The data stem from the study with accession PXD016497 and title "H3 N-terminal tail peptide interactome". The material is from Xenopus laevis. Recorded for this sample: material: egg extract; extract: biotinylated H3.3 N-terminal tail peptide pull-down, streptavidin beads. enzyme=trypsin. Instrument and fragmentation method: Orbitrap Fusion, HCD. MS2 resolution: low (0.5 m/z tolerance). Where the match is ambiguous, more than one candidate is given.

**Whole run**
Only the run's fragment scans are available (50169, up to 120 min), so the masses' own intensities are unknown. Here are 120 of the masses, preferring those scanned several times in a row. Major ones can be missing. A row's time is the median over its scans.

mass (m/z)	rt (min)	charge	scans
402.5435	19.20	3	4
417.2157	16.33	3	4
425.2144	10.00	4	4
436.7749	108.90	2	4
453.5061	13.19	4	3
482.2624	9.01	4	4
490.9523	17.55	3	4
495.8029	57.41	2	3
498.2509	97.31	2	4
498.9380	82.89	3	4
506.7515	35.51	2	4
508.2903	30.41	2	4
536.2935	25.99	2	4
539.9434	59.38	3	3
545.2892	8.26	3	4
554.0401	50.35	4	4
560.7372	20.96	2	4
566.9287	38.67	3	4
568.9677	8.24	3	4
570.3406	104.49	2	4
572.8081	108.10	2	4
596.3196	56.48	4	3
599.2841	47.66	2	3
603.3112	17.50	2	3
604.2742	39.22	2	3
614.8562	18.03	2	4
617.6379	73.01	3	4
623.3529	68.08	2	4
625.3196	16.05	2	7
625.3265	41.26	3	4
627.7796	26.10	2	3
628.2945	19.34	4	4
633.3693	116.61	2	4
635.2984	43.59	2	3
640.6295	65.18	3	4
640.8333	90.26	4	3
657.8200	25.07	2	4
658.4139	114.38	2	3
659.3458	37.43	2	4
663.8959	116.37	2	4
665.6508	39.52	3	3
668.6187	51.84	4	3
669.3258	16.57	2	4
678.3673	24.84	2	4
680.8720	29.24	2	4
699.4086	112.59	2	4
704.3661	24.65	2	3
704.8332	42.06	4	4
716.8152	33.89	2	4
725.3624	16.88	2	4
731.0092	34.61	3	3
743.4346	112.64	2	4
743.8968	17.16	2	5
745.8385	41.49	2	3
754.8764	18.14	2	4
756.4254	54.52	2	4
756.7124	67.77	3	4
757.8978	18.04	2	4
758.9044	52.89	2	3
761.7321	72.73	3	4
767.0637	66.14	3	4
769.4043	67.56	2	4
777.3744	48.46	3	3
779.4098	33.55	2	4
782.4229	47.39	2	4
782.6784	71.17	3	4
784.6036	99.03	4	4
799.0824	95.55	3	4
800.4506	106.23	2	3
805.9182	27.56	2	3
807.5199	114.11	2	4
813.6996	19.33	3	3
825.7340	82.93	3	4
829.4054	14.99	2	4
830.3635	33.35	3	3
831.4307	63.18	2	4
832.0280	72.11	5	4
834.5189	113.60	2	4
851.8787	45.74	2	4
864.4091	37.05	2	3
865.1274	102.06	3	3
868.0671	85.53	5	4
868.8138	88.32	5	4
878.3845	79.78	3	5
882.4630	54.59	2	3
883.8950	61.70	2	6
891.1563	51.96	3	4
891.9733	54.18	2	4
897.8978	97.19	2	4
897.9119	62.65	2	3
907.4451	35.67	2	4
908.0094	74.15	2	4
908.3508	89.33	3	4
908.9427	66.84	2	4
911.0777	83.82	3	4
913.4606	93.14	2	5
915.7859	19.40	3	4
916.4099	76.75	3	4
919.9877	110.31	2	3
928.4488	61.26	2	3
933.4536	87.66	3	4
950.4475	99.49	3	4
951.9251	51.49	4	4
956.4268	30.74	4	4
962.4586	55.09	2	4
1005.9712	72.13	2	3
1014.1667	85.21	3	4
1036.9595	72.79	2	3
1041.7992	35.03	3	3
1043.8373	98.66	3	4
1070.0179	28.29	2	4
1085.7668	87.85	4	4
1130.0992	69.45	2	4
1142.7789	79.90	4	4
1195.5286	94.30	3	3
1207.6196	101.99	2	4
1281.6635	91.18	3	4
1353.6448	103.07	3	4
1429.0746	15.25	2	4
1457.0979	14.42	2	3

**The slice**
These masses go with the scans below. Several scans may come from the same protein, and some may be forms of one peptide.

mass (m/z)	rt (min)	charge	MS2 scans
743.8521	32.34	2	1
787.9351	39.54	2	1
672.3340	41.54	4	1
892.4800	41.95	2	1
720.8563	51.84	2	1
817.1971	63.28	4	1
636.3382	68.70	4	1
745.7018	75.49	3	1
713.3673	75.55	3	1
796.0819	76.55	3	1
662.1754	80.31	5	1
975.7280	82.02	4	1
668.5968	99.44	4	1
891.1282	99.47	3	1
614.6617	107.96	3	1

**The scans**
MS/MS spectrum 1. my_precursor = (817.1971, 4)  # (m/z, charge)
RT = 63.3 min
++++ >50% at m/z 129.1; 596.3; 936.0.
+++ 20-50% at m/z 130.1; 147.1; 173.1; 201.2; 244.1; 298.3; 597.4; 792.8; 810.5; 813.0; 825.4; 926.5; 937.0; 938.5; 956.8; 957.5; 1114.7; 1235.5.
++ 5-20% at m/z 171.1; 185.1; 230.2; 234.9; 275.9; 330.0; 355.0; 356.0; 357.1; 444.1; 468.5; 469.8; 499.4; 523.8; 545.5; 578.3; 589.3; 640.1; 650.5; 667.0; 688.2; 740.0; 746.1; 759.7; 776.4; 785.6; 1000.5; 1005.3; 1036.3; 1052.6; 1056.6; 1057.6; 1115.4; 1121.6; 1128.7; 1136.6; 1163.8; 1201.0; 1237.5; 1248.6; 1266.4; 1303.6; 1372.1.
Fragment annotation:
  129.1 y1-H2O
  147.1 y1
  171.1 b2
  499.4 y4
  578.3 y5-H2O
  596.3 y5
  597.4 y5+i
  825.4 y7
  936.0 y16^2
  938.5 y8
  1000.5 y17^2
  1052.6 b9
  1056.6 y18^2
  1114.7 b19^2
  1136.6 b10-NH3
  1248.6 b11-H2O
  1266.4 b11
Best hit: IGILHENFQTLKPEDTFEDVITKPPVRK via the M+1 peak (almost certain, 99%)
From: a variant or close relative of Dynein light intermediate chain (dync1li1.S, Q9DDL0)

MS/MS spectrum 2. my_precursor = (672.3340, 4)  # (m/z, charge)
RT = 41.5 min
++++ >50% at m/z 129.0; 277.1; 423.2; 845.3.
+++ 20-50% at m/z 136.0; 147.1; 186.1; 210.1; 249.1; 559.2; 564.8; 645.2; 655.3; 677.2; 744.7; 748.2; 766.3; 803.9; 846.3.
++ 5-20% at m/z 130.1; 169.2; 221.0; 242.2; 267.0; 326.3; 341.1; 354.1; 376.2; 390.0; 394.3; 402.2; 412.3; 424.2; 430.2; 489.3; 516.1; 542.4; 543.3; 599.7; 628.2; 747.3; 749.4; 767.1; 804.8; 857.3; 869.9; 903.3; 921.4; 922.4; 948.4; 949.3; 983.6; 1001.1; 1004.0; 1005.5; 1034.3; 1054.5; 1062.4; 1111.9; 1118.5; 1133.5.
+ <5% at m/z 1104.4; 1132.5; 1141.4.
Fragment annotation:
  129.0 y1-H2O
  147.1 y1
  249.1 a2
  277.1 b2
  376.2 y4
  390.0 b3
  423.2 y9^2
  599.7 b10^2
  628.2 b11^2
  677.2 y7
  744.7 y17^2
  747.3 y23^3
  748.2 y8
  749.4 y8+i
  766.3 y24^3
  845.3 y9
  846.3 y9+i
  857.3 b17^2
  869.9 y19^2
  921.4 b18^2
  948.4 b8
  1005.5 b20^2
  1034.3 b21^2
Best hit: FELGKLMELHGEGGGTGKPAGDETGAK (almost certain, 99%)
From: Small ribosomal subunit protein eS1A (rps3a-a, Q801S3)

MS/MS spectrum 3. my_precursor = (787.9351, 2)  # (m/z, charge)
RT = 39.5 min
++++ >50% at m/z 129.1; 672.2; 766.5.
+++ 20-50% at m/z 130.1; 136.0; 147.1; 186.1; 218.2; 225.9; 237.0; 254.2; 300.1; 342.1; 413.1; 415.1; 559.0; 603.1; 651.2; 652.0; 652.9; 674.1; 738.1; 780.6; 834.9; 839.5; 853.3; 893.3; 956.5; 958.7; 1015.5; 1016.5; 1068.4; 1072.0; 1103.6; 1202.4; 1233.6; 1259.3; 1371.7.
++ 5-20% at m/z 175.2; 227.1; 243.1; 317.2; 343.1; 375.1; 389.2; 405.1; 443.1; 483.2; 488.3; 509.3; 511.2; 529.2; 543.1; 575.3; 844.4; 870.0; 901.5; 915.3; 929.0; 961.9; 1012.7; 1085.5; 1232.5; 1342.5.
Fragment annotation:
  129.1 y1-H2O
  147.1 y1
  218.2 y2
  254.2 b3-H2O
  317.2 y3
  901.5 y8
  1016.5 y9 or b10
  1103.6 y10
Best hit: ASLAESDKITLEVAK (almost certain, 99%)
From: V-type proton ATPase catalytic subunit A (atp6v1a.L, Q4KLX0)

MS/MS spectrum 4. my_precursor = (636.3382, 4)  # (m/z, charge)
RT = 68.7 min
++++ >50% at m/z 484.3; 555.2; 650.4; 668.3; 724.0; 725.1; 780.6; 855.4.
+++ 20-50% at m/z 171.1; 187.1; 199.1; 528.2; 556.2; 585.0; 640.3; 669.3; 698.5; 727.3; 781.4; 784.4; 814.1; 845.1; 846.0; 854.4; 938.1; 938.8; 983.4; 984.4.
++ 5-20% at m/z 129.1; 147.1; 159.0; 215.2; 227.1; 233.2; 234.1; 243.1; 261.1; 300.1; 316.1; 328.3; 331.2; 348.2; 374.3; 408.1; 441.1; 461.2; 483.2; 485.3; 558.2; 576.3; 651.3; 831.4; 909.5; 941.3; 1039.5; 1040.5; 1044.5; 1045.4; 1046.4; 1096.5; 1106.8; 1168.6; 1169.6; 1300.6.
Fragment annotation:
  147.1 y1
  243.1 b4^2
  348.2 y3
  461.2 y4
  483.2 y12^3 or b9-H2O^2
  484.3 b4
  485.3 b4+i
  555.2 b5
  556.2 b5+i
  585.0 y10^2
  640.3 a6
  650.4 y11^2
  668.3 b6
  669.3 b6+i
  724.0 y12^2
  780.6 y13^2
  831.4 y7
  845.1 y14^2
  854.4 b8
  909.5 y15^2
  938.1 y16^2
  983.4 b9
  984.4 b9+i
  1039.5 y9
  1096.5 b10
  1168.6 y10
Best hit: RVVEALGEELFMEAHKEILNSK (almost certain, 99%)
From: glutathione transferase (gstt1.L, Q6INS0)

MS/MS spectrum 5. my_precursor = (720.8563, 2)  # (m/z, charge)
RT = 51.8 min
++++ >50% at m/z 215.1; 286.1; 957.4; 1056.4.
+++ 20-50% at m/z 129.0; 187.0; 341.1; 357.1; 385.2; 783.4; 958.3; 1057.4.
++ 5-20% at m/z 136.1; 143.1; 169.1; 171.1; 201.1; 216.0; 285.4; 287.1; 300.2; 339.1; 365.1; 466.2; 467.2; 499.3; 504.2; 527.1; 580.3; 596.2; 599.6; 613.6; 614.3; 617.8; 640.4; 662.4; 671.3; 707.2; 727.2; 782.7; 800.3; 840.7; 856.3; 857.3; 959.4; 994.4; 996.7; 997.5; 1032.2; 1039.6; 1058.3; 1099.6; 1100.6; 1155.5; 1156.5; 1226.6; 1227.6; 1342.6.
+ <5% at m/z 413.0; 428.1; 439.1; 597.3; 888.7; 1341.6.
Fragment annotation:
  129.0 y1-H2O
  187.0 a2
  215.1 b2
  286.1 b3
  357.1 a4
  365.1 y3
  385.2 b4
  466.2 y4 or b5-H2O
  580.3 y5
  662.4 y12-H2O^2
  671.3 y12^2
  727.2 y6
  856.3 y7
  857.3 y7+i
  957.4 y8
  958.3 y8+i
  1056.4 y9
  1057.4 y9+i
  1155.5 y10
  1156.5 y10+i
  1226.6 y11
  1227.6 y11+i
  1341.6 y12
  1342.6 y12+i
Best hit: VDAVVTEFNTSMK (almost certain, 99%)
From: glutathione transferase (gstt1.L, Q6INS0)

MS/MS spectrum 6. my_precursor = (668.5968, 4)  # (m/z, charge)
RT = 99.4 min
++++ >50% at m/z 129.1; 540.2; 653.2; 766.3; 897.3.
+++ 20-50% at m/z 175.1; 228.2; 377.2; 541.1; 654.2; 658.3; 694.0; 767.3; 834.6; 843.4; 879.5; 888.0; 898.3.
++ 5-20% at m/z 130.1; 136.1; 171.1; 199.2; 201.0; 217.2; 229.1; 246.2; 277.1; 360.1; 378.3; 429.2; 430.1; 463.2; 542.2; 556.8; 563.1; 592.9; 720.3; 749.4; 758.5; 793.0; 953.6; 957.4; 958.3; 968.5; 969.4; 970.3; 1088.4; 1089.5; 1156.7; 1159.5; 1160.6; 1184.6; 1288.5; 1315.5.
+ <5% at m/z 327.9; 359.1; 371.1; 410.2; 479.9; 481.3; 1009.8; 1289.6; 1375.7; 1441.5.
Fragment annotation:
  136.1 Y immonium
  175.1 y1
  228.2 b2
  246.2 y2
  359.1 y3-H2O
  360.1 y3-NH3
  377.2 y3
  481.3 a5
  540.2 y4
  541.1 y4+i
  592.9 b11^2
  653.2 y5
  654.2 y5+i
  658.3 b12^2
  694.0 b13^2
  749.4 y6-NH3 or b14-H2O^2
  758.5 b14^2
  766.3 y6
  767.3 y6+i
  793.0 b15-H2O^2
  843.4 b16-H2O^2
  888.0 b17^2
  897.3 y7
  898.3 y7+i
  953.6 b18^2
  968.5 y8
  969.4 y8+i
  1184.6 b11
  1315.5 b12
Best hit: KVPALKDGDFLMAESTAMLLYMAR (almost certain, 99%)
From: glutathione transferase (gstt1.L, Q6INS0)

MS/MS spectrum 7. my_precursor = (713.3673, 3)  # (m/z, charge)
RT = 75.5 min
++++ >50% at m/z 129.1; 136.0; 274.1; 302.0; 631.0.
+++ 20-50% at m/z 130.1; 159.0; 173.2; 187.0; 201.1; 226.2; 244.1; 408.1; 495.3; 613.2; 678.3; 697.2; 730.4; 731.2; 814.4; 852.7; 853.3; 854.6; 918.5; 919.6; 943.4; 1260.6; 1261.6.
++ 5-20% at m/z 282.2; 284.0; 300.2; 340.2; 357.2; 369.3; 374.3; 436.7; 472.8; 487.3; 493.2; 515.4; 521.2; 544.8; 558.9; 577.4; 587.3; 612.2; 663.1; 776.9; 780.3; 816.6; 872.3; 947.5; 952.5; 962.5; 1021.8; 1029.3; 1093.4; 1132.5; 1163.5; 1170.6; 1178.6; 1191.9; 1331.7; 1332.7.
Fragment annotation:
  129.1 y1-H2O
  136.0 Y immonium
  159.0 W immonium
  187.0 y2-NH3
  274.1 a2
  284.0 b2-H2O
  300.2 y3-NH3
  302.0 b2
  558.9 y15^3
  587.3 y5
  613.2 y16^3
  631.0 y11^2
  663.1 b11^2
  730.4 y13^2
  780.3 y14^2
  814.4 y7
  854.6 b14^2
  943.4 y8-H2O
  1163.5 y10
  1260.6 y11
  1261.6 y11+i
  1331.7 y12
Best hit: DWYDVKAPAMFNIRNLGK (almost certain, 99%)
From: Small ribosomal subunit protein eS1A (rps3a-a, Q801S3) (or a close relative)

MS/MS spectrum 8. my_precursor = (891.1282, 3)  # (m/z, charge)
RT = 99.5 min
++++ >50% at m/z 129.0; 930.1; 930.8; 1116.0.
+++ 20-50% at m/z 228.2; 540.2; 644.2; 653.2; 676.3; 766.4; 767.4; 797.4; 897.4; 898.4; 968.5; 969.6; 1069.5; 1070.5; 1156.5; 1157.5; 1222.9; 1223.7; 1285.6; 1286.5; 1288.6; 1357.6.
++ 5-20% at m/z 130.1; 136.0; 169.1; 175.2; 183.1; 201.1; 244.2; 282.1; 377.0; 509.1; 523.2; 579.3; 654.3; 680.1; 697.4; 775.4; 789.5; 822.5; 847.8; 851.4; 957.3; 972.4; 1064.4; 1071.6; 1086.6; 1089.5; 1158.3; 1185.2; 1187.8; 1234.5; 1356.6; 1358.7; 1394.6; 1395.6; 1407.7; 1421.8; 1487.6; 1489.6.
Same neutral mass as scan 6, at another charge and at about the same time. The peaks in common include that scan's b2, y1, y4, y5, y6, y7 and y8.
Fragment annotation:
  136.0 Y immonium
  175.2 y1
  228.2 b2
  377.0 b7^2 or y3
  509.1 b5
  523.2 y4-NH3
  540.2 y4
  653.2 y5
  654.3 y5+i
  766.4 y6
  897.4 y7
  968.5 y8
  1069.5 y9
  1070.5 y9+i
  1156.5 y10
  1157.5 y10+i
  1222.9 y22^2
  1285.6 y11
  1286.5 y11+i
  1356.6 y12
  1487.6 y13
Best hit: KVPALKDGDFLMAESTAMLLYMAR (almost certain, 99%)
From: glutathione transferase (gstt1.L, Q6INS0)

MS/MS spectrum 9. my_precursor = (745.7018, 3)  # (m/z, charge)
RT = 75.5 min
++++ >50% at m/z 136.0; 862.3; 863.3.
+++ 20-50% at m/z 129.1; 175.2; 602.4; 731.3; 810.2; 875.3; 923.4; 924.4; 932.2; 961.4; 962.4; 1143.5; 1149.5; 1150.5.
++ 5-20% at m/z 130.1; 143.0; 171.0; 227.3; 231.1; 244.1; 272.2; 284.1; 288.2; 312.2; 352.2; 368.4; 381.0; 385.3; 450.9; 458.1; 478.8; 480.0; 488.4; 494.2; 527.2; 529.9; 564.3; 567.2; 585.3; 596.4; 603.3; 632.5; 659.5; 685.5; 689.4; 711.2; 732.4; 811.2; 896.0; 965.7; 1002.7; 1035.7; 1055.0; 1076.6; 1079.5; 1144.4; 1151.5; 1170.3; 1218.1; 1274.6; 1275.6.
Fragment annotation:
  129.1 a2
  136.0 Y immonium
  175.2 y1
  244.1 b3
  288.2 y2
  381.0 b4
  480.0 b5
  488.4 y4
  585.3 y5-NH3
  602.4 y5
  731.3 y6
  732.4 y6+i
  810.2 b9
  811.2 b9+i
  862.3 y7
  923.4 b10
  924.4 b10+i
  961.4 y8
  1143.5 b12
  1144.4 b12+i
  1149.5 y10
  1274.6 b13
Best hit: VGSHVTGGDIYGMVMENSLIR (almost certain, 99%)
From: V-type proton ATPase catalytic subunit A (atp6v1a.L, Q4KLX0)

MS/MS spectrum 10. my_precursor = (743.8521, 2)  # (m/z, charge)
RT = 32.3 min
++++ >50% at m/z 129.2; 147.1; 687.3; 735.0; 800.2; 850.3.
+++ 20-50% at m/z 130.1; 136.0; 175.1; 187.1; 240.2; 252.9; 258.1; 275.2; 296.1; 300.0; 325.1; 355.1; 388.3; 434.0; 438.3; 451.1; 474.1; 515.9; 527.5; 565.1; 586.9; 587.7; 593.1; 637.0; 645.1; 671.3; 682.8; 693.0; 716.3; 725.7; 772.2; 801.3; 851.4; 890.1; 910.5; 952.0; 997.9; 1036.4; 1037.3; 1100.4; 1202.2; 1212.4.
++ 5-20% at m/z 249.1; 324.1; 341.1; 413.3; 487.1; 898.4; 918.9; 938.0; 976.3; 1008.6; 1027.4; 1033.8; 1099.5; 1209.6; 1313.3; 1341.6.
Fragment annotation:
  136.0 Y immonium
  147.1 y1
  275.2 y2
  296.1 b3-H2O
  388.3 y3
  451.1 b4
  637.0 b5
  645.1 y10^2
  687.3 y6
  735.0 prec-H2O^2
  800.2 b6
  801.3 b6+i
  850.3 y7
  851.4 y7+i
  1036.4 y8
  1037.3 y8+i
  1099.5 b9
  1212.4 b10
Best hit: TPDHWYPSDLQK (almost certain, 99%)
From: glutathione transferase (gstt1.L, Q6INS0)

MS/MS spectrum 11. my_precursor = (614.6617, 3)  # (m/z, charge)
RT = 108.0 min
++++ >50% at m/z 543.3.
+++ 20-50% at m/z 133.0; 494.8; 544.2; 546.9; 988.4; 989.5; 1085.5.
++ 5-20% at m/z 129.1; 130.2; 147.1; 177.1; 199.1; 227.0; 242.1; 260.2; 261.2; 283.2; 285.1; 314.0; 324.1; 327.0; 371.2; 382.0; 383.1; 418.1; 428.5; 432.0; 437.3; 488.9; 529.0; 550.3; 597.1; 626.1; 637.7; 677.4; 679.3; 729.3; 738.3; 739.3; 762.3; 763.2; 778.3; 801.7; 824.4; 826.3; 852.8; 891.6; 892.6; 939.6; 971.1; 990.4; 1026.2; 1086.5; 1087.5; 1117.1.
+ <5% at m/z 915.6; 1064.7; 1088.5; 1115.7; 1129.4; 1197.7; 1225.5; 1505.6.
Fragment annotation:
  129.1 y1-H2O
  147.1 y1
  314.0 b3-NH3
  418.1 b4
  494.8 y8^2
  529.0 b5-H2O
  543.3 y9^2
  546.9 b5
  597.1 b11^2
  626.1 b6-H2O
  729.3 a7
  739.3 b7-H2O
  762.3 y6
  891.6 y7
  892.6 y7+i
  988.4 y8
  989.5 y8+i
  1085.5 y9
  1086.5 y9+i
Best hit: QMASEPLPPELLEFLK (almost certain, 99%)
From: glutathione transferase (gstt1.L, Q6INS0)

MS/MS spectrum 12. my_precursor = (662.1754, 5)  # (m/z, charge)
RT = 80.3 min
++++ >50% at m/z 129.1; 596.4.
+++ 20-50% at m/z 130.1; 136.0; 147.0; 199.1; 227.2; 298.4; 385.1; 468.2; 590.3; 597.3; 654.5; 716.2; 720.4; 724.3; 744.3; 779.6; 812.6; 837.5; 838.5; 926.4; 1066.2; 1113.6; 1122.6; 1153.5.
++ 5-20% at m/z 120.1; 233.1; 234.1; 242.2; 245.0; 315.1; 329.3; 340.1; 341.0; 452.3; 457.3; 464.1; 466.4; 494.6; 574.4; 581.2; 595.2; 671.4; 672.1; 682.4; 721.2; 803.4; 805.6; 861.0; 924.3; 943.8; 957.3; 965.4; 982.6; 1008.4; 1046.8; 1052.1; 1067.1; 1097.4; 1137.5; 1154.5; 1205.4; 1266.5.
Fragment annotation:
  120.1 F immonium
  129.1 y1-H2O
  147.0 y1
  199.1 b4^2
  596.4 y5
  597.3 y5+i
  654.5 y11^2
  724.3 y6
  837.5 y7
  838.5 y7+i
  924.3 b8
  957.3 y16^2
  1113.6 b19-H2O^2
  1122.6 b19^2
  1153.5 b10
  1154.5 b10+i
  1266.5 b11
Best hit: IGILHENFQTLKLEDTFEDIIIKPPVRK (highly likely, 90%)
From: Dynein light intermediate chain (dync1li1.S, Q9DDL0)

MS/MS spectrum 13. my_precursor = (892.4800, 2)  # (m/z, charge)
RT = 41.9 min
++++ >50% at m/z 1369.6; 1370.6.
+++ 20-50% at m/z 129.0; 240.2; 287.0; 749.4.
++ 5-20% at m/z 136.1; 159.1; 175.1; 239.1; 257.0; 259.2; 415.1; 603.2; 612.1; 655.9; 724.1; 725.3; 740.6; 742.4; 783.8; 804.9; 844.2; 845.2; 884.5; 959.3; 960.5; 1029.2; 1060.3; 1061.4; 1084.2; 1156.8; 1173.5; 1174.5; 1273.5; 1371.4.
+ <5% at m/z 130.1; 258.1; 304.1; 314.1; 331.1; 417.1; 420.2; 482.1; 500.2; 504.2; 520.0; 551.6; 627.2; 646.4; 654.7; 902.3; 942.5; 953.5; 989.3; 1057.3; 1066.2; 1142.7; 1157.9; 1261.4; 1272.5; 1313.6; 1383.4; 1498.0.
Fragment annotation:
  159.1 b2
  175.1 y1
  259.2 a3
  287.0 b3
  304.1 y2
  415.1 b4
  417.1 y3
  724.1 b7
  749.4 y13^2
  844.2 y7
  845.2 y7+i
  942.5 y8-NH3
  959.3 y8
  1060.3 y9
  1061.4 y9+i
  1173.5 y10
  1174.5 y10+i
  1272.5 y11
  1369.6 y12
  1370.6 y12+i
Best hit: TGQKPVLTDVQAELER (almost certain, 99%)
From: Dynein light intermediate chain (dync1li1.S, Q9DDL0)

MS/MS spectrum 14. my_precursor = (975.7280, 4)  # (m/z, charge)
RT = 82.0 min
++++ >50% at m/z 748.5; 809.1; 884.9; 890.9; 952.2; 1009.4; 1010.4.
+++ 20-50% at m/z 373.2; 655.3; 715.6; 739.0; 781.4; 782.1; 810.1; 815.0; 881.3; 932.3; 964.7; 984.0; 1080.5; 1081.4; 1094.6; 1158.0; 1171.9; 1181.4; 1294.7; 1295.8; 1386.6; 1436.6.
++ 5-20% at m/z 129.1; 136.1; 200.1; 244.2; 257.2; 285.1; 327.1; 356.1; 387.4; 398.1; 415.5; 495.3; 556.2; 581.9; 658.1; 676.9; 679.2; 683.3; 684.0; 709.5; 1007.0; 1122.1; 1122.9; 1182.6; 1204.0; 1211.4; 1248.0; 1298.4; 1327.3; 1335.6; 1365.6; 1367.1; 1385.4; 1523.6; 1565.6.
Fragment annotation:
  679.2 y5
  748.5 b20^3
  781.4 b21^3 or b6-H2O
  815.0 b22^3
  881.3 y7
  952.2 b16^2
  1007.0 b29^3
  1009.4 y9
  1080.5 y10
  1081.4 y10+i
  1122.1 b20^2
  1171.9 b21^2
  1211.4 y11
  1298.4 y12
  1335.6 b25-H2O^2
  1385.4 y13
  1436.6 b27-H2O^2
Best hit: IRDEERESQFGYVHGVSGPVVTASSMAGAAMYELVR via the M+1 peak (highly likely, 90%)
From: V-type proton ATPase catalytic subunit A (atp6v1a.L, Q4KLX0)

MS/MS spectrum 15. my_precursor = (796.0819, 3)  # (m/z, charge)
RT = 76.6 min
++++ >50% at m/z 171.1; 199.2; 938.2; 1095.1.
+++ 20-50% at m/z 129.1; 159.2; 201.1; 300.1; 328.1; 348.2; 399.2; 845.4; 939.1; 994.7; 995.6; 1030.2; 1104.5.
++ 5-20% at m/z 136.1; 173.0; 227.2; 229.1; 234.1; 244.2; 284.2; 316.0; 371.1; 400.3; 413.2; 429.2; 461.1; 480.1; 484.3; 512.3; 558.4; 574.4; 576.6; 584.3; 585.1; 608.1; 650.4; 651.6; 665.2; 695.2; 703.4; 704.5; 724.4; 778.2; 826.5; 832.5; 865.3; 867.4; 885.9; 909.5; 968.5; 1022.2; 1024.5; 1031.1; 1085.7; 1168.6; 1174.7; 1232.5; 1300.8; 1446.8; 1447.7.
Against scan 4, this peptide measures about 156.10 Da lighter. The peaks in common include scan 4's y3, y4, y10, y11^2, y14^2, y15^2 and y16^2. Shifted by that mass: that scan's b4 to 328.1 (b3 here), b5 to 399.2 (b4 here), b6 to 512.3 (b5 here).
Fragment annotation:
  129.1 y1-H2O
  171.1 a2
  199.2 b2
  234.1 y2
  300.1 a3
  328.1 b3
  348.2 y3
  399.2 b4
  400.3 b4+i
  461.1 y4
  484.3 a5
  512.3 b5
  574.4 y5
  650.4 y11^2
  703.4 y6
  778.2 b14^2
  845.4 y14^2
  909.5 y15^2
  938.2 y16^2
  968.5 y8
  994.7 y17^2
  1030.2 y18^2
  1168.6 y10
  1446.8 y12
  1447.7 y12+i
Best hit: VVEALGEELFMEAHKEILNSK (almost certain, 99%)
From: glutathione transferase (gstt1.L, Q6INS0)

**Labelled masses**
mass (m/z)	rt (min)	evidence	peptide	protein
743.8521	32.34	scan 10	TPDHWYPSDLQK	gstt1.L
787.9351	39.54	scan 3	ASLAESDKITLEVAK	atp6v1a.L
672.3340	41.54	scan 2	FELGKLMELHGEGGGTGKPAGDETGAK	rps3a-a
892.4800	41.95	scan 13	TGQKPVLTDVQAELER	dync1li1.S
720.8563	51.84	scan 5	VDAVVTEFNTSMK	gstt1.L
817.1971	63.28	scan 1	IGILHENFQTLKPEDTFEDVITKPPVRK via the M+1 peak	a variant or close relative of dync1li1.S
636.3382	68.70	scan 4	RVVEALGEELFMEAHKEILNSK	gstt1.L
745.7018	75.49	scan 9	VGSHVTGGDIYGMVMENSLIR	atp6v1a.L
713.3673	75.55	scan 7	DWYDVKAPAMFNIRNLGK	rps3a-a (or a close relative)
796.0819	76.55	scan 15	VVEALGEELFMEAHKEILNSK	gstt1.L
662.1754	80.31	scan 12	IGILHENFQTLKLEDTFEDIIIKPPVRK	dync1li1.S
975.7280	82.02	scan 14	IRDEERESQFGYVHGVSGPVVTASSMAGAAMYELVR via the M+1 peak	atp6v1a.L
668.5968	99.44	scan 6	KVPALKDGDFLMAESTAMLLYMAR	gstt1.L
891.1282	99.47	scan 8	KVPALKDGDFLMAESTAMLLYMAR	gstt1.L
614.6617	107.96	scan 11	QMASEPLPPELLEFLK	gstt1.L

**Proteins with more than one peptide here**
- Scans 1, 12 and 13: 3 peptides of Dynein light intermediate chain (dync1li1.S, Q9DDL0) or of its close relatives.
- Scans 2 and 7: 2 peptides of Small ribosomal subunit protein eS1A (rps3a-a, Q801S3). These scans cover residues 29-46 and 223-249 of its 264 residues. 1 of the peptides could also come from a close relative.
- Scans 3, 9 and 14: 3 peptides of V-type proton ATPase catalytic subunit A (atp6v1a.L, Q4KLX0). These scans cover residues 9-44, 143-163 and 499-513 of its 617 residues.
- Scans 4, 5, 6, 8, 10, 11 and 15: 6 peptides of glutathione transferase (gstt1.L, Q6INS0). These scans cover residues 54-77, 81-92, 134-146 and 198-235 of its 242 residues.